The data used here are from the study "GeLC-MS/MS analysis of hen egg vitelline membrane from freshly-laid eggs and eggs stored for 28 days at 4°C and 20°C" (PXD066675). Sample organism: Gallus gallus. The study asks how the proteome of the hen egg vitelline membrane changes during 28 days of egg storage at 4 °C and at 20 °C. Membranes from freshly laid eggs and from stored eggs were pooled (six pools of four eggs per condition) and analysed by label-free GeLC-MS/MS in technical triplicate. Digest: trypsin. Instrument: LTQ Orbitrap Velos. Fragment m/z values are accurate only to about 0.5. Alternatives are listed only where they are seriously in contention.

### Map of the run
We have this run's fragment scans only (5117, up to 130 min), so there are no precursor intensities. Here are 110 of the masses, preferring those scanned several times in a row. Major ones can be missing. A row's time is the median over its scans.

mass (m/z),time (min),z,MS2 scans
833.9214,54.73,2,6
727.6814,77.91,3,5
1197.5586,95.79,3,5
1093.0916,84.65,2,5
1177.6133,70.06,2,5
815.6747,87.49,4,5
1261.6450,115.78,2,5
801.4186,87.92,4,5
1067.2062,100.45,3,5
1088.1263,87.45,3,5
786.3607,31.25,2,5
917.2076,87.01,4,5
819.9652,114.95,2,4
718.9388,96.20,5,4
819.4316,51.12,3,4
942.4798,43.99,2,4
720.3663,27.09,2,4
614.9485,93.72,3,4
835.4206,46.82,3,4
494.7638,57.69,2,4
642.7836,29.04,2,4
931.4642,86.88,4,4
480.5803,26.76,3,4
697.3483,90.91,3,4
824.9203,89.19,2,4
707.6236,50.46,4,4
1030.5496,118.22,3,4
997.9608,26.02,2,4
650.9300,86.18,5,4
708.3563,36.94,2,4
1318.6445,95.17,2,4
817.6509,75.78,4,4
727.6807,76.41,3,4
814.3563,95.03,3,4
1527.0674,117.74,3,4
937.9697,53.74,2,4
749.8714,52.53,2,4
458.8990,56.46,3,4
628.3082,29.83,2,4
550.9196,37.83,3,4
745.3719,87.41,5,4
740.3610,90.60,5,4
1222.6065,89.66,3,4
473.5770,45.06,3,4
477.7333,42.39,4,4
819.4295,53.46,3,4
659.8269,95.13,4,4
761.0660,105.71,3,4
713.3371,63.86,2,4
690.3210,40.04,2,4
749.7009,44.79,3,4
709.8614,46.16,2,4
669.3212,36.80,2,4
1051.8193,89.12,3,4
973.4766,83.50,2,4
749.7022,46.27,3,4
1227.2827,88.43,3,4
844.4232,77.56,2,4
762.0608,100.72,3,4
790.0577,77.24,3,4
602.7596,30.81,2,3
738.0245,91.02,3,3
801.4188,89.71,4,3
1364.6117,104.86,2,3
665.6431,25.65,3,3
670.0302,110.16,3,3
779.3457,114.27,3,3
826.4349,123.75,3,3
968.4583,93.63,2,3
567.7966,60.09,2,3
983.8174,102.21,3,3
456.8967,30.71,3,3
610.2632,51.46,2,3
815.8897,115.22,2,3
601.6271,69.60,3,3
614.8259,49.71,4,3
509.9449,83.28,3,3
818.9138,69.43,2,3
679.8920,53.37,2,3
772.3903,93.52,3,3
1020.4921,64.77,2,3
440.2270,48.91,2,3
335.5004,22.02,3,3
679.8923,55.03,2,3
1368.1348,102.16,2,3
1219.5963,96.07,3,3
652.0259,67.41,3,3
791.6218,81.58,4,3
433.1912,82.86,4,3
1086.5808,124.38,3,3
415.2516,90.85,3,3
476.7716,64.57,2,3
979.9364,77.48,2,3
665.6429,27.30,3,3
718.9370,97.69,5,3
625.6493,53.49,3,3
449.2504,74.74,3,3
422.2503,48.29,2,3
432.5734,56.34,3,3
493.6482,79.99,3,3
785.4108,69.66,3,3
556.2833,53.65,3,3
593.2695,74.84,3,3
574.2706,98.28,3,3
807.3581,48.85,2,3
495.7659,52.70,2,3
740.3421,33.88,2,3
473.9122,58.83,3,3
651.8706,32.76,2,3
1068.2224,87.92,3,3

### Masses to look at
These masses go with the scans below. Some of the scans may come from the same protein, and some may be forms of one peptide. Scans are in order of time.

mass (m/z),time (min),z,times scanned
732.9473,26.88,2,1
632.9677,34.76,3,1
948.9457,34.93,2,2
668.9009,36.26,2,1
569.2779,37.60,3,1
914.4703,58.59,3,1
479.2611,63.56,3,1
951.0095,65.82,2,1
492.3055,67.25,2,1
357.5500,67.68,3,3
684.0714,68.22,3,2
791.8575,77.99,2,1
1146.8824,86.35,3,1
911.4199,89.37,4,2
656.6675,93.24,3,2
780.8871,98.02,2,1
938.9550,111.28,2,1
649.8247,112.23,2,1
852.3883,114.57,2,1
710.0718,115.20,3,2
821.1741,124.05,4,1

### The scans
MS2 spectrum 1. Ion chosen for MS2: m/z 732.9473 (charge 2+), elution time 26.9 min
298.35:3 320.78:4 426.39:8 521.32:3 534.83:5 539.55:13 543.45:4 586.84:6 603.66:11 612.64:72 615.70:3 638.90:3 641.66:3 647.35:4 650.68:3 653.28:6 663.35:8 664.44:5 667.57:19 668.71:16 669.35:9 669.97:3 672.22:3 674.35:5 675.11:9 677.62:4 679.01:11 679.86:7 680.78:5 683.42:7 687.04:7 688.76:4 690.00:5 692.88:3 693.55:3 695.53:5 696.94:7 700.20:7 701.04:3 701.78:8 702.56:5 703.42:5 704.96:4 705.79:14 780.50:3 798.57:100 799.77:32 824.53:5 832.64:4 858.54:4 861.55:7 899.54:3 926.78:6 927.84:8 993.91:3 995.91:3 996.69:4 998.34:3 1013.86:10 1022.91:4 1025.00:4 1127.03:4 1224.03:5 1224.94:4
Peptide: KLPLSKPPLGTASR, 99%
Assigned peaks:
539.55 → b5
603.66 → y12-H2O²⁺
612.64 → y12²⁺
650.68 → b6-NH3
667.57 → b6
669.35 → y13²⁺
798.57 → y8
799.77 → y8 13C
926.78 → y9
996.69 → y10-NH3
1013.86 → y10 or b10-H2O
1224.03 → y12
1224.94 → y12 13C

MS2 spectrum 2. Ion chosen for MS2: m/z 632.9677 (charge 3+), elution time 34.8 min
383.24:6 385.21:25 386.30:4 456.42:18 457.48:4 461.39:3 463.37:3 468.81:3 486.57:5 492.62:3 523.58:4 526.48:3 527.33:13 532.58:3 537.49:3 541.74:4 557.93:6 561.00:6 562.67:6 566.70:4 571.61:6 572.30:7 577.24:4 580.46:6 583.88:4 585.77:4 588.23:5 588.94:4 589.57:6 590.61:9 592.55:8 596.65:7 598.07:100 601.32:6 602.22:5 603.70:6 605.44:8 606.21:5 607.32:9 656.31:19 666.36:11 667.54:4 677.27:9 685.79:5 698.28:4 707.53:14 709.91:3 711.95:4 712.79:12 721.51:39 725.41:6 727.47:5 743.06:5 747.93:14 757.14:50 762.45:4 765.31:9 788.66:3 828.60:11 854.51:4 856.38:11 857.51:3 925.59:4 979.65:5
Peptide: HGEDAGVVC[+57.0215]SGTAEAAPLR, 99%
Assigned peaks:
385.21 → y3
386.30 → y3 13C
456.42 → y4
457.48 → y4 13C
527.33 → y5
607.32 → y12-H2O²⁺
656.31 → y6
666.36 → b7
667.54 → b7 13C
677.27 → b14-H2O²⁺ or b14-NH3²⁺
721.51 → b15²⁺
727.47 → y7
747.93 → b16-H2O²⁺
757.14 → b16²⁺
765.31 → b8
828.60 → y8

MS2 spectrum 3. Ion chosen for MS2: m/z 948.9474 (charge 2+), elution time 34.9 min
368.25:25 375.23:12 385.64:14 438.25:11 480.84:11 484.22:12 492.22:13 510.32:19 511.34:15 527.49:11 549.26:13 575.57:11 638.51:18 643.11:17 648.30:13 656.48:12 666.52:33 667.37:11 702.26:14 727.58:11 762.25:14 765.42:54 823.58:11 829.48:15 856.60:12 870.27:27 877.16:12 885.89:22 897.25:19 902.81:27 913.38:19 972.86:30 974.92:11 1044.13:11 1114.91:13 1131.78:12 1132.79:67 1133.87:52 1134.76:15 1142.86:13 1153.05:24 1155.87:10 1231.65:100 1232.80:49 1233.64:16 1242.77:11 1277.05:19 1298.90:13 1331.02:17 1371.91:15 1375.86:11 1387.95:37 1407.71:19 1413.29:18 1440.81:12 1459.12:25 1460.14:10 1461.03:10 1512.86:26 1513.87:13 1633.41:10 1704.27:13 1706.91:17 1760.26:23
Same neutral mass as scan 2, at another charge and at about the same time. The peaks in common include scan 2's b7, b8, y3, y5, y6 and y7.
Peptide: HGEDAGVVC[+57.0215]SGTAEAAPLR, 99%
Assigned peaks:
385.64 → y3
510.32 → b5
527.49 → y5
638.51 → a7 or y6-H2O
656.48 → y6
666.52 → b7
667.37 → b7 13C
727.58 → y7
765.42 → b8
885.89 → y9
972.86 → y10
1132.79 → y11
1133.87 → y11 13C
1231.65 → y12
1232.80 → y12 13C
1331.02 → y13
1387.95 → y14
1459.12 → y15
1460.14 → y15 13C
1512.86 → b16
1513.87 → b16 13C
1760.26 → y18

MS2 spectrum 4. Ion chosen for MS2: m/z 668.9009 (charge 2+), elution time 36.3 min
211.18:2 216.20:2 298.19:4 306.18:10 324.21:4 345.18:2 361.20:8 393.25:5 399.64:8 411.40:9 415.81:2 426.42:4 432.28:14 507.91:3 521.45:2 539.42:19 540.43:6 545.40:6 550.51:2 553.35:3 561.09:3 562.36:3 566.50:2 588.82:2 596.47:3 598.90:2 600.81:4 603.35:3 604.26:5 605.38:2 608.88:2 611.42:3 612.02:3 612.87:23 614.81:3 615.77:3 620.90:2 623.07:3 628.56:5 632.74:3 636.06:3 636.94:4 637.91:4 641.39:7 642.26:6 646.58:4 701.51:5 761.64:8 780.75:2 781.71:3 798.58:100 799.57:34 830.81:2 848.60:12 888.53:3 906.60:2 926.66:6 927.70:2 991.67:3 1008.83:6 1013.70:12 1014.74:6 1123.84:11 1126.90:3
Compared with scan 1, the neutral mass is about 128.09 Da lighter. The peaks in common include that scan's y8 and y9. Shifted by that mass: that scan's b5 to 411.40 (b4 here), b6 to 539.42 (b5 here).
Peptide: LPLSKPPLGTASR, 99%
Assigned peaks:
211.18 → b2
306.18 → b3-H2O
399.64 → y8²⁺
411.40 → b4
521.45 → b5-H2O
539.42 → b5
540.43 → b5 13C
701.51 → y7
798.58 → y8
799.57 → y8 13C
926.66 → y9
927.70 → y9 13C
1013.70 → y10
1014.74 → y10 13C
1126.90 → y11

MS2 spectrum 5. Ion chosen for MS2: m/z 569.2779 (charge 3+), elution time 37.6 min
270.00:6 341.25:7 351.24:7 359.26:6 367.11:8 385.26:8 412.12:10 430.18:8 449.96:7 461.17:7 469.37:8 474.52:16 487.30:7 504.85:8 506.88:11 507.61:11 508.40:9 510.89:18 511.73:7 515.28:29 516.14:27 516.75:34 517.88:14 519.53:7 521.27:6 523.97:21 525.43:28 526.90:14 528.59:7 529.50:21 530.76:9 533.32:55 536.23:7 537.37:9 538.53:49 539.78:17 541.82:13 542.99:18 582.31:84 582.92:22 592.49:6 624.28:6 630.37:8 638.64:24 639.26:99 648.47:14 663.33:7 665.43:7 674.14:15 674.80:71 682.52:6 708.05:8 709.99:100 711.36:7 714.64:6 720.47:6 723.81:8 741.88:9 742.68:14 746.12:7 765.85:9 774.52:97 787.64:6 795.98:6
Peptide: GTEAALSEC[+57.0215]TAKPWGK, 99%
Assigned peaks:
359.26 → b4
412.12 → b5-H2O
430.18 → b5
474.52 → y8²⁺
487.30 → y4
510.89 → b10²⁺
516.75 → y14³⁺
537.37 → b11-H2O²⁺
538.53 → y9²⁺
582.31 → y10²⁺
630.37 → b7
639.26 → y11²⁺
674.80 → y12²⁺
709.99 → y13²⁺
774.52 → y14²⁺
787.64 → y7

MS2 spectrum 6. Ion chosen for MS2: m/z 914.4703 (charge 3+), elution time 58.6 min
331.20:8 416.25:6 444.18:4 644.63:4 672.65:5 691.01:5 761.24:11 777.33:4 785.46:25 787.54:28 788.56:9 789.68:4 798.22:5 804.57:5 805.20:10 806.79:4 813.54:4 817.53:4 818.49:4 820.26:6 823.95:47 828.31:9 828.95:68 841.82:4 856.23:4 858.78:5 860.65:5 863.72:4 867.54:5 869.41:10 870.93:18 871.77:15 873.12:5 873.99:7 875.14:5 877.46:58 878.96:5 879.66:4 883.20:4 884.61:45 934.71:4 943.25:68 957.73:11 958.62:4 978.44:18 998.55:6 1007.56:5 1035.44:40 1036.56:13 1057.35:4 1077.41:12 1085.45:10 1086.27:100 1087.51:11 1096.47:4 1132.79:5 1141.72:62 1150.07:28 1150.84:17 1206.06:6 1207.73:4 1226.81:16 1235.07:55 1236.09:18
Peptide: IC[+57.0215]GLQTK[+57.0215]VESPQGLRDDTALNNVR, 25% / IC[+57.0215]GLQTKVE[+57.0215]SPQGLRDDTALNNVR, 5% / something else, 70%
The doubt is over which residue is modified.
Assigned peaks (top candidate):
331.20 → b3
444.18 → b4
672.65 → y12²⁺
787.54 → y7
788.56 → y7 13C
828.31 → y15²⁺
957.73 → b8
958.62 → b8 13C
978.44 → b17²⁺
1035.44 → y18²⁺
1085.45 → y19²⁺
1150.07 → y20²⁺
1235.07 → y22²⁺ or b22²⁺

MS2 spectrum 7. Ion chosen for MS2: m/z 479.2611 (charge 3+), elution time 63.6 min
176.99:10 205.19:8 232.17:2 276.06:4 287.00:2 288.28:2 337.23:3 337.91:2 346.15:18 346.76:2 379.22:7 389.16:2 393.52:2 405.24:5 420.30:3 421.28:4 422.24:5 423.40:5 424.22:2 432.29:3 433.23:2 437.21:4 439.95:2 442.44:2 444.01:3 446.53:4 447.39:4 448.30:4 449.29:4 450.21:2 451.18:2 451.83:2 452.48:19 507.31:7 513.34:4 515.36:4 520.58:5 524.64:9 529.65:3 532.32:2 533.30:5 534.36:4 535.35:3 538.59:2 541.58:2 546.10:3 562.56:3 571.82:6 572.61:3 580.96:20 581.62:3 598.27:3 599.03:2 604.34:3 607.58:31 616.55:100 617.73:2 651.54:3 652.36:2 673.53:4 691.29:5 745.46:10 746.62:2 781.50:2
Peptide: GFALKVEPSQFGR, 99%
Assigned peaks:
176.99 → a2
205.19 → b2
232.17 → y2
346.15 → y6²⁺
379.22 → y3
389.16 → b4
507.31 → y4
524.64 → y9²⁺
580.96 → y10²⁺
607.58 → y11-H2O²⁺
616.55 → y11²⁺ or b6
691.29 → y6
745.46 → b7
746.62 → b7 13C

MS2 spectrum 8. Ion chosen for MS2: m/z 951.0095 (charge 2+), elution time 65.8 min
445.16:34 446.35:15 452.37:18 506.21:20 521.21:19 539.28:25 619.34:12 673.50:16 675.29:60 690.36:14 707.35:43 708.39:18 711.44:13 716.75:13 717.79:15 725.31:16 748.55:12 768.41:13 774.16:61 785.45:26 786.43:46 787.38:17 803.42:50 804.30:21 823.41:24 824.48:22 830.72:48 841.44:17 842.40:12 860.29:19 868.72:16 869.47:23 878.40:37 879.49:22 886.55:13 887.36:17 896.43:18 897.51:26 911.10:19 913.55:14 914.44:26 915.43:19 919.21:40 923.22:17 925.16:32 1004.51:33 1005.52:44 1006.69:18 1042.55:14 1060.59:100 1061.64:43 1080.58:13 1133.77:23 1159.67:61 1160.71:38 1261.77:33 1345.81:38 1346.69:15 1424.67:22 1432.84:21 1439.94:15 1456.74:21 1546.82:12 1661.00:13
Peptide: QLINSWVEKQTEGQIK, 99%
Assigned peaks:
445.16 → y4
452.37 → b4-NH3
539.28 → b5-NH3
673.50 → y11²⁺
675.29 → y6
725.31 → b6-NH3
774.16 → y13²⁺
785.45 → y7-H2O
803.42 → y7
804.30 → y7 13C
823.41 → b7-H2O
830.72 → y14²⁺
841.44 → b7
913.55 → y8-H2O
914.44 → y8-NH3
915.43 → y8-NH3 13C
1042.55 → y9-H2O
1060.59 → y9
1061.64 → y9 13C
1080.58 → b9-H2O
1159.67 → y10
1160.71 → y10 13C
1345.81 → y11
1346.69 → y11 13C
1432.84 → y12
1456.74 → b12
1546.82 → y13

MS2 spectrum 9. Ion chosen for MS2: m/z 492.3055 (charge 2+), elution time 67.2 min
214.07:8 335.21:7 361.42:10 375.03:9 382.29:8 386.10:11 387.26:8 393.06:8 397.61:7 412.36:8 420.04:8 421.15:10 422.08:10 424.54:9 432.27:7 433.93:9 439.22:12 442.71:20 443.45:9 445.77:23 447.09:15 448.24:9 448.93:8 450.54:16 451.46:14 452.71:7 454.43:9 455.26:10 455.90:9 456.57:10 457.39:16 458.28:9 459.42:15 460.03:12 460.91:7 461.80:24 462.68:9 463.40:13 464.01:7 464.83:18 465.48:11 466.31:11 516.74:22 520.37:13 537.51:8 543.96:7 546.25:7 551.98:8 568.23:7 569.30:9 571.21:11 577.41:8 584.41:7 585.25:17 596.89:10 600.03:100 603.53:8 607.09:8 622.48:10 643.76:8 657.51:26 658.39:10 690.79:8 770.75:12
Peptide: VNIHLLFK, 99%
Assigned peaks:
214.07 → b2
520.37 → y4
577.41 → b5
657.51 → y5
658.39 → y5 13C
770.75 → y6

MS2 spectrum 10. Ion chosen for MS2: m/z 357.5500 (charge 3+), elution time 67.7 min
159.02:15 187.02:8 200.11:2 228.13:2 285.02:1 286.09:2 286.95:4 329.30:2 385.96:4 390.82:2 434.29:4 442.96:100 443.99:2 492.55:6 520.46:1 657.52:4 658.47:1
Peptide: SVNIHLLFK, 99%
Assigned peaks:
159.02 → a2
187.02 → b2
385.96 → y6²⁺
442.96 → y7²⁺
492.55 → y8²⁺
520.46 → y4
657.52 → y5
658.47 → y5 13C

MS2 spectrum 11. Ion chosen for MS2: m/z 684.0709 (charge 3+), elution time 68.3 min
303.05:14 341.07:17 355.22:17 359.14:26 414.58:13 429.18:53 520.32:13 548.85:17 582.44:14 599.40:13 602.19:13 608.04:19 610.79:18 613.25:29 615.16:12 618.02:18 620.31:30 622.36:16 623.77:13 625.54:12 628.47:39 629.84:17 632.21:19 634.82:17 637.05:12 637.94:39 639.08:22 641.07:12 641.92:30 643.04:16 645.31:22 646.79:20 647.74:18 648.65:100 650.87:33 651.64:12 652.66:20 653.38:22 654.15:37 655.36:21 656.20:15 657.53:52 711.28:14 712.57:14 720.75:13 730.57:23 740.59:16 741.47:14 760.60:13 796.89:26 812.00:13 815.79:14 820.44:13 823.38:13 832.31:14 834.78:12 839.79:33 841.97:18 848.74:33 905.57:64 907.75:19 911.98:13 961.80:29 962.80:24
Peptide: KIIGSIQTLGPSNLPLDKR, 99%
Assigned peaks:
303.05 → y2
355.22 → b3
520.32 → y9²⁺
548.85 → y10²⁺
628.47 → y5
740.59 → b7
760.60 → b15²⁺
848.74 → y16²⁺
961.80 → y18²⁺

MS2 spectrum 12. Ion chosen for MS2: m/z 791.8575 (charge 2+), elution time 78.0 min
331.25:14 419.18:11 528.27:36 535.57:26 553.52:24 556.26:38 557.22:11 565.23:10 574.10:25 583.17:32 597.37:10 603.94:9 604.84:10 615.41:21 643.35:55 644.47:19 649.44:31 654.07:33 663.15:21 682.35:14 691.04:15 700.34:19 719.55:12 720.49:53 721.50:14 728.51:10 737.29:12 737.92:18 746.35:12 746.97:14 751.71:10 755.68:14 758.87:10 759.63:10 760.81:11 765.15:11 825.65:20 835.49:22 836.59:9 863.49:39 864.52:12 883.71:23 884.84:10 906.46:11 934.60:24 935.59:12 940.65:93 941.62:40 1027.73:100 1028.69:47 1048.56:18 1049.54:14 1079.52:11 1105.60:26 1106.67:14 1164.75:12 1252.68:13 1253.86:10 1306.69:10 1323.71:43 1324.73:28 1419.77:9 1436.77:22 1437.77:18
Peptide: [-17.0265]-QFC[+57.0215]HSGYANGFALK, 99%
Assigned peaks:
331.25 → y3
419.18 → b3
535.57 → y5
553.52 → b10²⁺
556.26 → b4
557.22 → b4 13C
583.17 → y11²⁺
615.41 → a5
643.35 → b5
644.47 → b5 13C
649.44 → y6
663.15 → y12²⁺
682.35 → b6-H2O
700.34 → b6
720.49 → y7
721.50 → y7 13C
835.49 → a7
863.49 → b7
864.52 → b7 13C
883.71 → y8
884.84 → y8 13C
934.60 → b8
935.59 → b8 13C
940.65 → y9
941.62 → y9 13C
1027.73 → y10
1028.69 → y10 13C
1048.56 → b9
1049.54 → b9 13C
1105.60 → b10
1106.67 → b10 13C
1164.75 → y11
1252.68 → b11
1253.86 → b11 13C
1306.69 → b12-NH3
1323.71 → b12
1324.73 → y12
1419.77 → b13-NH3
1436.77 → b13
1437.77 → b13 13C

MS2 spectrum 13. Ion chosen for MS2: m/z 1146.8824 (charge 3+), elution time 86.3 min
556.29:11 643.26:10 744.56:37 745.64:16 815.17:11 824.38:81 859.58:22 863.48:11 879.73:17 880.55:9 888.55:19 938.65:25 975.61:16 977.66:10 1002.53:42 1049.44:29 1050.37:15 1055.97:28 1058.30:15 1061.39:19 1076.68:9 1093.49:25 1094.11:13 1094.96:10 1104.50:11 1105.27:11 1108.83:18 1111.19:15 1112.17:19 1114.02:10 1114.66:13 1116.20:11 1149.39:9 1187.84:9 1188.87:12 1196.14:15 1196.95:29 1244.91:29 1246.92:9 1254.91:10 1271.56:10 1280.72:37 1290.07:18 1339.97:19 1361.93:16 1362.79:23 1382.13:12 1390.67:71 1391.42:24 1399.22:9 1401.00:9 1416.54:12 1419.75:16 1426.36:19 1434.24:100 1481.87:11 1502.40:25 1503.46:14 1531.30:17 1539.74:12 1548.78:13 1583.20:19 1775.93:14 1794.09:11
Compared with scan 12, the neutral mass is about 1855.92 Da heavier. Shared peaks include that scan's b4, b7 and b10.
Peptide: [-17.0265]-QFC[+57.0215]HSGYANGFALKVEPSQFGRDDTALNGIR, 90%
Assigned peaks:
556.29 → b4
643.26 → b5 or y6
744.56 → y7
745.64 → y7 13C
824.38 → y15²⁺
859.58 → y8 or y24³⁺
863.48 → b7
1094.11 → y20²⁺
1105.27 → b10
1196.14 → y22²⁺
1434.24 → b26²⁺
1481.87 → b27-H2O²⁺
1775.93 → y16

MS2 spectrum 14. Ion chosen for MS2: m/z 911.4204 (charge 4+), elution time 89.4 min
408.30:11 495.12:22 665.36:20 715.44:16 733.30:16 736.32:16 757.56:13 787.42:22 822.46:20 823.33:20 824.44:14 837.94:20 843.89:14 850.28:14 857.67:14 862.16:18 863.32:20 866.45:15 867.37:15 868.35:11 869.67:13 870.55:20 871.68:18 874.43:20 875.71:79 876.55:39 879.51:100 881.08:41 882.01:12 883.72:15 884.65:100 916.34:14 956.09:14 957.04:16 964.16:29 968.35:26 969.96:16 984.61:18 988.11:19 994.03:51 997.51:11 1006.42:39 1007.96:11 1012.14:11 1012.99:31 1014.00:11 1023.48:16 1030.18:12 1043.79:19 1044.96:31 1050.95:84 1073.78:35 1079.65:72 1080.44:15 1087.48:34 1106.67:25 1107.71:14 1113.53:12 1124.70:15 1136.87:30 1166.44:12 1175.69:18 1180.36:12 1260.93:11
Peptide: ALSAPHGAHFGQGSDPIWLDDVSC[+57.0215]TGTEAGLSTC[+57.0215]K, 90%
Assigned peaks:
408.30 → y3
495.12 → y4
665.36 → y6
736.32 → y7
822.46 → b17²⁺
1023.48 → y10
1087.48 → b21²⁺
1124.70 → y11 or y32³⁺
1136.87 → b22²⁺
1180.36 → b23²⁺

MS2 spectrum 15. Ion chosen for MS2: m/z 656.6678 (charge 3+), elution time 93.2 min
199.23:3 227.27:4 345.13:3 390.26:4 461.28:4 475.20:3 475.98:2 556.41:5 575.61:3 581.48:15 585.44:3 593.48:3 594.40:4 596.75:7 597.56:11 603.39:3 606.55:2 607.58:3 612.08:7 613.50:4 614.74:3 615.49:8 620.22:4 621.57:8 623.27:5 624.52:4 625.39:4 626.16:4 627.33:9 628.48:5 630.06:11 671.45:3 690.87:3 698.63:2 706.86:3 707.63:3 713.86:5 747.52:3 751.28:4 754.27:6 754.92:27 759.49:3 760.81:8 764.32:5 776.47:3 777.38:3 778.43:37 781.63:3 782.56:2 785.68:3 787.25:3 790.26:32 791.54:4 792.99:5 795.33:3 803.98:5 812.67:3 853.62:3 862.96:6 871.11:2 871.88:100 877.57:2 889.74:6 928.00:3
Peptide: LLYAWEGWHNAAGNPLR, 99%
Assigned peaks:
227.27 → b2
390.26 → b3
461.28 → b4
556.41 → y5
581.48 → y15³⁺
627.33 → y6
628.48 → y6 13C
776.47 → b6
790.26 → y14²⁺
871.88 → y15²⁺
928.00 → y16²⁺

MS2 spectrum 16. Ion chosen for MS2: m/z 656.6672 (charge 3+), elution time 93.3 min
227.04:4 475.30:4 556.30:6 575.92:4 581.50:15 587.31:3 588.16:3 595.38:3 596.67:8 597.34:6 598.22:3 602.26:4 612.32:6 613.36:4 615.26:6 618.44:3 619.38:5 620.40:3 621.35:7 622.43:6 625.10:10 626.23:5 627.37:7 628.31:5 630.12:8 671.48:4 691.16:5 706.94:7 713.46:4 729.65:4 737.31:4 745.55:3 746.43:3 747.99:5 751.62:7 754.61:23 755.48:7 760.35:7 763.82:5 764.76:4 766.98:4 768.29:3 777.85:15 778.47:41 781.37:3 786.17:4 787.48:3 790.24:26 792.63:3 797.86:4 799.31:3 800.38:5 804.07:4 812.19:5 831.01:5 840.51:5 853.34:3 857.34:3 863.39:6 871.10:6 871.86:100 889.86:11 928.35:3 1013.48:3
The same precursor as scan 15 and at about the same time. The peaks in common include scan 15's b2, y5, y6, y14²⁺, y15²⁺ and y15³⁺.
Peptide: LLYAWEGWHNAAGNPLR, 99%
Assigned peaks:
227.04 → b2
475.30 → y9²⁺
556.30 → y5
581.50 → y15³⁺
627.37 → y6
754.61 → y13²⁺
790.24 → y14²⁺
871.86 → y15²⁺

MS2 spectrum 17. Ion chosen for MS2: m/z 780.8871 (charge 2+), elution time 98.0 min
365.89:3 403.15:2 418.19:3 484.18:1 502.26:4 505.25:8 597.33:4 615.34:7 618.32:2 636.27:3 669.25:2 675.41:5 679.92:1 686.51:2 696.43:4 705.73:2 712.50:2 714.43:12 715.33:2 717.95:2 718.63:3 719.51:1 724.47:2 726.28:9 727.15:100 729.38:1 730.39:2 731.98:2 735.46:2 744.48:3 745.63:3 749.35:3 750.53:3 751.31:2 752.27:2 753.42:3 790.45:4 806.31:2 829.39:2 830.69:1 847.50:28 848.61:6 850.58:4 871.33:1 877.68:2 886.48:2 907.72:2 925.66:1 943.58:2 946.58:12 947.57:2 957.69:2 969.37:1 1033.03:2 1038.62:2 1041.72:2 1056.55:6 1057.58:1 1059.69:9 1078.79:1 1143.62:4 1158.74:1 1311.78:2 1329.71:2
Peptide: SDEAVLVGDGLSWGR, 99%
Assigned peaks:
403.15 → b4
418.19 → y3
502.26 → b5
505.25 → y4
597.33 → b6-H2O
615.34 → b6
618.32 → y5
675.41 → y6
686.51 → a7
696.43 → b7-H2O
714.43 → b7
715.33 → b7 13C
753.42 → b8-H2O
790.45 → y7
829.39 → y8-H2O
847.50 → y8
848.61 → y8 13C
886.48 → b9
946.58 → y9
947.57 → y9 13C
1038.62 → b11-H2O
1056.55 → b11
1057.58 → b11 13C
1059.69 → y10
1143.62 → b12
1329.71 → b13

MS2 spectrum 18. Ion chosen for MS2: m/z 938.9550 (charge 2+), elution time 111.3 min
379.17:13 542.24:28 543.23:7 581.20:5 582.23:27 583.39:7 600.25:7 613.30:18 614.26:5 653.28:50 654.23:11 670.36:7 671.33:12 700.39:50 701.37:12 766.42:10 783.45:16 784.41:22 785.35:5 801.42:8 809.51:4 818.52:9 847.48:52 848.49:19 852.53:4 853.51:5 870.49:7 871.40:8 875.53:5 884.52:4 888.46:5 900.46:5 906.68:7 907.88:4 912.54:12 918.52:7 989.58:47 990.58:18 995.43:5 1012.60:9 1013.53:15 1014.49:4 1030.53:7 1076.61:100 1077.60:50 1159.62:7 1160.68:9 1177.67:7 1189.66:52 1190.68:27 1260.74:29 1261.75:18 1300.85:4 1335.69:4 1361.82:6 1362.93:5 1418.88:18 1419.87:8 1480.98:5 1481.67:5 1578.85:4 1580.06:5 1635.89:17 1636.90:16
Peptide: QLGC[+57.0215]GTALSAAFSAYFGR, 99%
Assigned peaks:
379.17 → y3
542.24 → y4
543.23 → y4 13C
600.25 → b6-NH3
613.30 → y5
614.26 → y5 13C
670.36 → b7-H2O
671.33 → b7-NH3
700.39 → y6
701.37 → y6 13C
783.45 → b8-H2O
784.41 → b8-NH3
785.35 → b8-NH3 13C
801.42 → b8
809.51 → y16-H2O²⁺
818.52 → y16²⁺
847.48 → y7
848.49 → y7 13C
870.49 → b9-H2O
871.40 → b9-NH3
888.46 → b9
900.46 → y8-H2O
918.52 → y8
989.58 → y9
990.58 → y9 13C
1012.60 → b11-H2O
1013.53 → b11-NH3
1014.49 → b11-NH3 13C
1030.53 → b11
1076.61 → y10
1077.60 → y10 13C
1159.62 → b12-H2O
1160.68 → b12-NH3
1177.67 → b12
1189.66 → y11
1190.68 → y11 13C
1260.74 → y12
1261.75 → y12 13C
1335.69 → b14
1361.82 → y13
1362.93 → y13 13C
1418.88 → y14
1419.87 → y14 13C
1481.67 → b15-NH3
1578.85 → y15
1635.89 → y16
1636.90 → y16 13C

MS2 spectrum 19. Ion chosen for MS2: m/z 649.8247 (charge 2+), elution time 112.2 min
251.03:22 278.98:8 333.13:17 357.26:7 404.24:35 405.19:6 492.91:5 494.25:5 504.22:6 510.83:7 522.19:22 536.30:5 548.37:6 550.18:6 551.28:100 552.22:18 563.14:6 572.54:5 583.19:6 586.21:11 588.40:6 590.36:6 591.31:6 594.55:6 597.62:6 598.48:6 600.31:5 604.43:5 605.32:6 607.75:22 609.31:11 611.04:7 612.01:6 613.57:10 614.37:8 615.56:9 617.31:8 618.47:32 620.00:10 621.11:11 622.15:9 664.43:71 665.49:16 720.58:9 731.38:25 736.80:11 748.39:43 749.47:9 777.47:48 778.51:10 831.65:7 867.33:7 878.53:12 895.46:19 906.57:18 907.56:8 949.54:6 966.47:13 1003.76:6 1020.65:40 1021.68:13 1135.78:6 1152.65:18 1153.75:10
Peptide: DYNELLFAWK, 99%
Assigned peaks:
251.03 → a2
278.98 → b2
333.13 → y2
404.24 → y3
405.19 → y3 13C
494.25 → a4
504.22 → b4-H2O
510.83 → y8²⁺
522.19 → b4
551.28 → y4
552.22 → y4 13C
617.31 → b5-H2O
664.43 → y5
665.49 → y5 13C
731.38 → b6-NH3
748.39 → b6
749.47 → b6 13C
777.47 → y6
778.51 → y6 13C
895.46 → b7
906.57 → y7
907.56 → y7 13C
949.54 → b8-NH3
966.47 → b8
1020.65 → y8
1021.68 → y8 13C
1152.65 → b9
1153.75 → b9 13C

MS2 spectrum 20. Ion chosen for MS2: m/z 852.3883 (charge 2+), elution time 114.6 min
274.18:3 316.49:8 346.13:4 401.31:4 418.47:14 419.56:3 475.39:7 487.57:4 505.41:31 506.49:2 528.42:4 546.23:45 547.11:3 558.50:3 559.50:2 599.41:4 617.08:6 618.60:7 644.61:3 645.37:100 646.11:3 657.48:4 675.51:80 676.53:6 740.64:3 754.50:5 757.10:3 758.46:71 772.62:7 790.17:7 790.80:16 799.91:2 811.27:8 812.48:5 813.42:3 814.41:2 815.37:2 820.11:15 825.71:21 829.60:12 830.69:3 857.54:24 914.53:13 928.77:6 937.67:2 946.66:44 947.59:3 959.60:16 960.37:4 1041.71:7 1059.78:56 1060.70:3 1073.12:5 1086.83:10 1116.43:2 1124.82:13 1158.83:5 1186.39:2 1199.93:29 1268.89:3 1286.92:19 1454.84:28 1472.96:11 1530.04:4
Against scan 17, the neutral mass is about 143.00 Da heavier. The peaks in common include scan 17's y3, y4, y5, y6, y7, y9 and y10. Moved by the same mass: scan 17's b4 to 546.23 (b5 here), b5 to 645.37 (b6 here), b6 to 758.46 (b7 here), b7 to 857.54 (b8 here), b11 to 1199.93 (b12 here).
Peptide: C[+39.9949]SDEAVLVGDGLSWGR, 70% / something else, 30%
Assigned peaks:
346.13 → b3
401.31 → y3-NH3
418.47 → y3
419.56 → y3 13C
475.39 → b4
487.57 → y4-H2O
505.41 → y4
506.49 → y4 13C
528.42 → b5-H2O
546.23 → b5
547.11 → b5 13C
618.60 → y5
645.37 → b6
657.48 → y6-H2O
675.51 → y6
676.53 → y6 13C
740.64 → b7-H2O
758.46 → b7
790.80 → y7
829.60 → y8-H2O or a8
857.54 → b8
914.53 → b9
928.77 → y9-H2O
946.66 → y9
947.59 → y9 13C
1041.71 → y10-H2O
1059.78 → y10
1060.70 → y10 13C
1086.83 → b11
1158.83 → y11
1199.93 → b12
1268.89 → b13-H2O
1286.92 → b13
1454.84 → b14-H2O
1472.96 → b14
1530.04 → b15

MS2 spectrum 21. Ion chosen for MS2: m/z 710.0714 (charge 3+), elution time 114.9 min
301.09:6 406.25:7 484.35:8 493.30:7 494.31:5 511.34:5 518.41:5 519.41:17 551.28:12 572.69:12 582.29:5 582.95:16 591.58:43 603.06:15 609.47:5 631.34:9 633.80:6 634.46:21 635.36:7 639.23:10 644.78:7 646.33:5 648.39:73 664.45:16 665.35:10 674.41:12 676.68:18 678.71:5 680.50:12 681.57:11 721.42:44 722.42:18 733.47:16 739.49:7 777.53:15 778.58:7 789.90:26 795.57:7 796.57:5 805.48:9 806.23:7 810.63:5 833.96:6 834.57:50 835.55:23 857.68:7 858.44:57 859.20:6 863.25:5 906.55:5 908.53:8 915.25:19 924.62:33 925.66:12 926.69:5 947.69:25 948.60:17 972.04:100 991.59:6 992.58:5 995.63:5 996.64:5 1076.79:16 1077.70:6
Peptide: SVNIHLLFKELLSDITASK, 99%
Assigned peaks:
406.25 → y4
519.41 → y5
551.28 → b5
572.69 → y15³⁺
591.58 → b10²⁺
603.06 → y11²⁺
634.46 → y6
635.36 → y6 13C
664.45 → b6
676.68 → y12²⁺
721.42 → y7
722.42 → y7 13C
777.53 → b7
778.58 → b7 13C
789.90 → y14²⁺
805.48 → b14²⁺
834.57 → y8
835.55 → y8 13C
858.44 → y15²⁺
924.62 → b8
925.66 → b8 13C
947.69 → y9
948.60 → y9 13C
972.04 → y17²⁺
991.59 → b18²⁺
1076.79 → y10
1077.70 → y10 13C

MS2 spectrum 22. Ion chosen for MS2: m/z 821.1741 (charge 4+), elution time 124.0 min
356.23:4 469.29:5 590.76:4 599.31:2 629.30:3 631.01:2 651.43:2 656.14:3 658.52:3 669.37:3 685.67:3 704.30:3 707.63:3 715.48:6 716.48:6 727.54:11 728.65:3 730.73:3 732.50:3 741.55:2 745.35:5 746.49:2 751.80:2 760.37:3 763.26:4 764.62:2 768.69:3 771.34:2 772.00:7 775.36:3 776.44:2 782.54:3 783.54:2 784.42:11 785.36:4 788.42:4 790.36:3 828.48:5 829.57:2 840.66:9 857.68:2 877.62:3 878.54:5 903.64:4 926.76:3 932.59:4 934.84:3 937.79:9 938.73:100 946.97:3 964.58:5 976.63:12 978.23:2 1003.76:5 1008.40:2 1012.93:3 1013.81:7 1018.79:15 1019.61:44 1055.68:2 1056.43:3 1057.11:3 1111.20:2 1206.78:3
Peptide: ILELPFASGDLSM[+15.9949]LVLLPDEVSDLERIEK + an aluminium ion in place of three protons (+23.958 Da) (site open), 40% / something else, 60%
Assigned peaks:
356.23 → b3
469.29 → b4
784.42 → b7
785.36 → b7 13C
828.48 → y14²⁺
938.73 → y25³⁺
976.63 → y26³⁺
1019.61 → y27³⁺

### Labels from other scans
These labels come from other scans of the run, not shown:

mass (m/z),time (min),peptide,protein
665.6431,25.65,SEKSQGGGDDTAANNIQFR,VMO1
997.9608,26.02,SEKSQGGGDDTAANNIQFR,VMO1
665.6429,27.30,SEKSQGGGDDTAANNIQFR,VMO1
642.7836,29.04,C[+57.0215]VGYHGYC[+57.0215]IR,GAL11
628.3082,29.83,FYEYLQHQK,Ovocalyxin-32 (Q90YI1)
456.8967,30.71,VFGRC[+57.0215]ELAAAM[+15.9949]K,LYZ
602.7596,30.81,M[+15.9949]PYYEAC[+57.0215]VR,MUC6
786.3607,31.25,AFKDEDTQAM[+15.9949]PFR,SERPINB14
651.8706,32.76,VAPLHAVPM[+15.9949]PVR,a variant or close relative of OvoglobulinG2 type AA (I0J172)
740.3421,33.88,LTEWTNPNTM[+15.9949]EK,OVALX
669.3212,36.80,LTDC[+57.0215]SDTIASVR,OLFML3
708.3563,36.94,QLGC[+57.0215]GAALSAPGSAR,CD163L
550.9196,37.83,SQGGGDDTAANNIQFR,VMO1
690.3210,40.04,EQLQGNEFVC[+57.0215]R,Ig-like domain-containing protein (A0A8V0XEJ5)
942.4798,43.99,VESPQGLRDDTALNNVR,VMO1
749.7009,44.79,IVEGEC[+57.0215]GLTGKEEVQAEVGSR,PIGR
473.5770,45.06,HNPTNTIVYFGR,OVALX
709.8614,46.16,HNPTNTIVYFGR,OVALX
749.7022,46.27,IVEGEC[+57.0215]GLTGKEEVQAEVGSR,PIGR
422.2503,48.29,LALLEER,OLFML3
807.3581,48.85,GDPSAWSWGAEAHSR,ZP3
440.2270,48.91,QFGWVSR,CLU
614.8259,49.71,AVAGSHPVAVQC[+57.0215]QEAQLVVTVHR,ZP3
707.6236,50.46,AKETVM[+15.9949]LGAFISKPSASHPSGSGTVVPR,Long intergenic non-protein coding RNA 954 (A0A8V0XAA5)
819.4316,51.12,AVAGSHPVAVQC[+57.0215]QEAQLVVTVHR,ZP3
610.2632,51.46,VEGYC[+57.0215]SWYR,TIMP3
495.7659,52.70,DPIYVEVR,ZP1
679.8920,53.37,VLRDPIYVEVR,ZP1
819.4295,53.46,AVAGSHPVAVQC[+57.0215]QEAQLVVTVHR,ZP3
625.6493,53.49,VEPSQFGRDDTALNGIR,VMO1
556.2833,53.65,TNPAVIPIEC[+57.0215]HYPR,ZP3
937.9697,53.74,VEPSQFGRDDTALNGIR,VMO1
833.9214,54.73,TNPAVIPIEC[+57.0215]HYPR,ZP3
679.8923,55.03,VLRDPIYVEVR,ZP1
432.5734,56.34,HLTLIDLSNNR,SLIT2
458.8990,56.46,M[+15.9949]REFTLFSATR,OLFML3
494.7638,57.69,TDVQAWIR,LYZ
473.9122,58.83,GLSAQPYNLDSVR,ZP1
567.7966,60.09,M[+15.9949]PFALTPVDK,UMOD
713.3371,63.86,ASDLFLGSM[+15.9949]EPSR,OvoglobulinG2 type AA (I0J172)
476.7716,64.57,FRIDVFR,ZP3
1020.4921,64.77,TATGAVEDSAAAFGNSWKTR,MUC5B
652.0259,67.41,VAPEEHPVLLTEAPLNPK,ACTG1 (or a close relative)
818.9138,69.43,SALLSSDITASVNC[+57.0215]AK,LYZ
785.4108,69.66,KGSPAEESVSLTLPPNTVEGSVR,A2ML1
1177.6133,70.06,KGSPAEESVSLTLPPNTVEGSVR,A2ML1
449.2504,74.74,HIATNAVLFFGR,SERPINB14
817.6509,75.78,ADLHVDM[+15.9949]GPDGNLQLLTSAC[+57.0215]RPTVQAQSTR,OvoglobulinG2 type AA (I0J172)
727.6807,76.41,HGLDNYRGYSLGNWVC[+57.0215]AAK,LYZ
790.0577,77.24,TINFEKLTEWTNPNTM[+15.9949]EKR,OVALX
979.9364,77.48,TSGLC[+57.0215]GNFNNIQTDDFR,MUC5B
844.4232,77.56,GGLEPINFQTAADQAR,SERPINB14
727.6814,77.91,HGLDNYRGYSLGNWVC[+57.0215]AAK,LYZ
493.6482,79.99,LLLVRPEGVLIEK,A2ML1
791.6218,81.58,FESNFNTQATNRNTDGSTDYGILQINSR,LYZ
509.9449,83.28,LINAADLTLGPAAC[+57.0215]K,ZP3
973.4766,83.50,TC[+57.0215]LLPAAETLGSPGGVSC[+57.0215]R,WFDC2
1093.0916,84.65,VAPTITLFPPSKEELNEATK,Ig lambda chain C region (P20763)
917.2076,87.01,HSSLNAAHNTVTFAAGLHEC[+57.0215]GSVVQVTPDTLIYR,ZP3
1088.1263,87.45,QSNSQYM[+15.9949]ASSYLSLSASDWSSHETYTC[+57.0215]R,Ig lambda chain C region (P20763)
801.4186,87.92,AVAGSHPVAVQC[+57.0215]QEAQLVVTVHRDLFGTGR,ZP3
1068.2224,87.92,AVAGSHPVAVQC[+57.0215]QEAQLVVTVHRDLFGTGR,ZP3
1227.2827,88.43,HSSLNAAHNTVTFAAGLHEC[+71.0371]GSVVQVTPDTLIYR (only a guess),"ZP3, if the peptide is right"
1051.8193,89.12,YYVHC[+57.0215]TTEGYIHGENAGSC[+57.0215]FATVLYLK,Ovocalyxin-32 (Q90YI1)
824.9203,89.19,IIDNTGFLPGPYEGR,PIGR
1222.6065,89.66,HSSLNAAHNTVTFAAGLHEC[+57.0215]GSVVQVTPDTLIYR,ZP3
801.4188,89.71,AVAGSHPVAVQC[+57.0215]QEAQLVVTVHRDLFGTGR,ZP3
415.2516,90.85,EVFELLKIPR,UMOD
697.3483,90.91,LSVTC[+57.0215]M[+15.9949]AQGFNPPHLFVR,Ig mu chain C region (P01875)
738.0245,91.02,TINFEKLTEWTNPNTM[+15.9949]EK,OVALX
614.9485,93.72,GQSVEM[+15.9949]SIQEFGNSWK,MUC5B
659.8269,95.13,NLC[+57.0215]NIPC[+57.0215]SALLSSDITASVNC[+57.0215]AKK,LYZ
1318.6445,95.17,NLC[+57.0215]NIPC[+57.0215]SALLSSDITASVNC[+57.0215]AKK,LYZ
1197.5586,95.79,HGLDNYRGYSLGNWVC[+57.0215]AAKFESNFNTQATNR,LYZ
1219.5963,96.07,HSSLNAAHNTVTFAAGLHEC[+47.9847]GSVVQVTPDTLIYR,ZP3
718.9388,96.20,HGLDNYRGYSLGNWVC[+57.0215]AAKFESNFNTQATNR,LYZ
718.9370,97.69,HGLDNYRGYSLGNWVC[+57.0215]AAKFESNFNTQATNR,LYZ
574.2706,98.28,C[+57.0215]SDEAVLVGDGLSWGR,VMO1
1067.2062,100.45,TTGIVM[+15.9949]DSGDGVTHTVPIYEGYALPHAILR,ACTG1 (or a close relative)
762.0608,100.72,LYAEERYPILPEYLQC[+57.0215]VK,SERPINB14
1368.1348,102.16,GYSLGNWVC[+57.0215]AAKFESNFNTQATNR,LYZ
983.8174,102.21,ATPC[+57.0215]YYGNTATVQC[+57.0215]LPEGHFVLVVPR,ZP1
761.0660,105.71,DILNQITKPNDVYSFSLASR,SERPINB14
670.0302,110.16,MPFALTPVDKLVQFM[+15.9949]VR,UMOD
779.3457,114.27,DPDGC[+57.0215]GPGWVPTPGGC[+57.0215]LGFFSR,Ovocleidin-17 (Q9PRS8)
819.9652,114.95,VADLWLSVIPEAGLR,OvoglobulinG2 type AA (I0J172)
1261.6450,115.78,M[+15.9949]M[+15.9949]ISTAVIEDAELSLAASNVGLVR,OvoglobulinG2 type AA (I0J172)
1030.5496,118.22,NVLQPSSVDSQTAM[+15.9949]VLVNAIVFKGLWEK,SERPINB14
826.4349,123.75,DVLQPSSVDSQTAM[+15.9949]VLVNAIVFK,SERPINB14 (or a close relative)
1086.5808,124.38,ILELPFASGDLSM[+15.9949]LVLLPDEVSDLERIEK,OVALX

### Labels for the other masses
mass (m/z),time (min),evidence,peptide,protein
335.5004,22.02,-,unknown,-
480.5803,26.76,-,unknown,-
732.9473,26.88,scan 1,KLPLSKPPLGTASR,Collagen alpha-1(XVIII) chain (A0A8V0ZQJ6)
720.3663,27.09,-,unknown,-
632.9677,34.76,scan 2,HGEDAGVVC[+57.0215]SGTAEAAPLR,CD163L
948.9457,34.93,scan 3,HGEDAGVVC[+57.0215]SGTAEAAPLR,CD163L
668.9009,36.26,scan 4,LPLSKPPLGTASR,Collagen alpha-1(XVIII) chain (A0A8V0ZQJ6)
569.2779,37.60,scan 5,GTEAALSEC[+57.0215]TAKPWGK,CD163L
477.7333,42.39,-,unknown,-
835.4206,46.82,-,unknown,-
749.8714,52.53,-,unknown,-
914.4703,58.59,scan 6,IC[+57.0215]GLQTK[+57.0215]VESPQGLRDDTALNNVR (only a guess),"VMO1, if the peptide is right"
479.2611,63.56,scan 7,GFALKVEPSQFGR,VMO1
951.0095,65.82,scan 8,QLINSWVEKQTEGQIK,OVALX
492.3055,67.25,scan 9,VNIHLLFK,OVALX
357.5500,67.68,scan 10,SVNIHLLFK,OVALX
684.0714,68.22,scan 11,KIIGSIQTLGPSNLPLDKR,ACE
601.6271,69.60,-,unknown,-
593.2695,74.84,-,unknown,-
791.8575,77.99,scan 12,[-17.0265]-QFC[+57.0215]HSGYANGFALK,VMO1
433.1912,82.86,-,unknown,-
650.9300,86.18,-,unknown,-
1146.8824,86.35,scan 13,[-17.0265]-QFC[+57.0215]HSGYANGFALKVEPSQFGRDDTALNGIR,VMO1
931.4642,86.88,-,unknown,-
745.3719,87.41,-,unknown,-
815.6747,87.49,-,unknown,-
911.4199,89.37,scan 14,ALSAPHGAHFGQGSDPIWLDDVSC[+57.0215]TGTEAGLSTC[+57.0215]K,CD163L
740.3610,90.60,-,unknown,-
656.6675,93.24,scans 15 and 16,LLYAWEGWHNAAGNPLR,ACE
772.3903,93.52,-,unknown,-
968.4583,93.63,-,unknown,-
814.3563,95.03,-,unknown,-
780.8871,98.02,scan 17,SDEAVLVGDGLSWGR,VMO1
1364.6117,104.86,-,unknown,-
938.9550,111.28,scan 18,QLGC[+57.0215]GTALSAAFSAYFGR,CD163L
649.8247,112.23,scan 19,DYNELLFAWK,ACE
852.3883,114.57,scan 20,C[+39.9949]SDEAVLVGDGLSWGR (uncertain),"VMO1, if the peptide is right"
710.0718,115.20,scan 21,SVNIHLLFKELLSDITASK,OVALX
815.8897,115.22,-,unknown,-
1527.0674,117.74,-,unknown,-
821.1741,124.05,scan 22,ILELPFASGDLSM[+15.9949]LVLLPDEVSDLERIEK + an aluminium ion in place of three protons (+23.958 Da) (site open) (only a guess),"OVALX, if the peptide is right"

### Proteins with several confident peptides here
- Scans 1 and 4: 2 peptides of Collagen alpha-1(XVIII) chain (A0A8V0ZQJ6). These scans cover residues 189-202 of its 930 residues.
- Scans 2, 3, 5, 14 and 18: 4 peptides of Soluble scavenger receptor cysteine-rich domain-containing protein SSC5D (CD163L, A0A8V0XR98). These scans cover residues 193-210, 224-239, 307-341 and 892-910 of its 1012 residues.
- Scans 7, 12, 13 and 17: 4 peptides of Vitelline membrane outer layer protein 1 (VMO1, P41366). These scans cover residues 44-74 and 131-145 of its 183 residues. Scans 6 and 20 may belong here too.
- Scans 8, 9, 10 and 21: 4 peptides of Ovalbumin-related protein X (SERPINB14C) (OVALX, A0A8V0YAS0). These scans cover residues 136-154 and 203-218 of its 447 residues. Scan 22 may belong here too.
- Scans 11, 15, 16 and 19: 3 peptides of Angiotensin-converting enzyme (ACE, Q10751). These scans cover residues 107-125, 171-187 and 765-774 of its 1281 residues.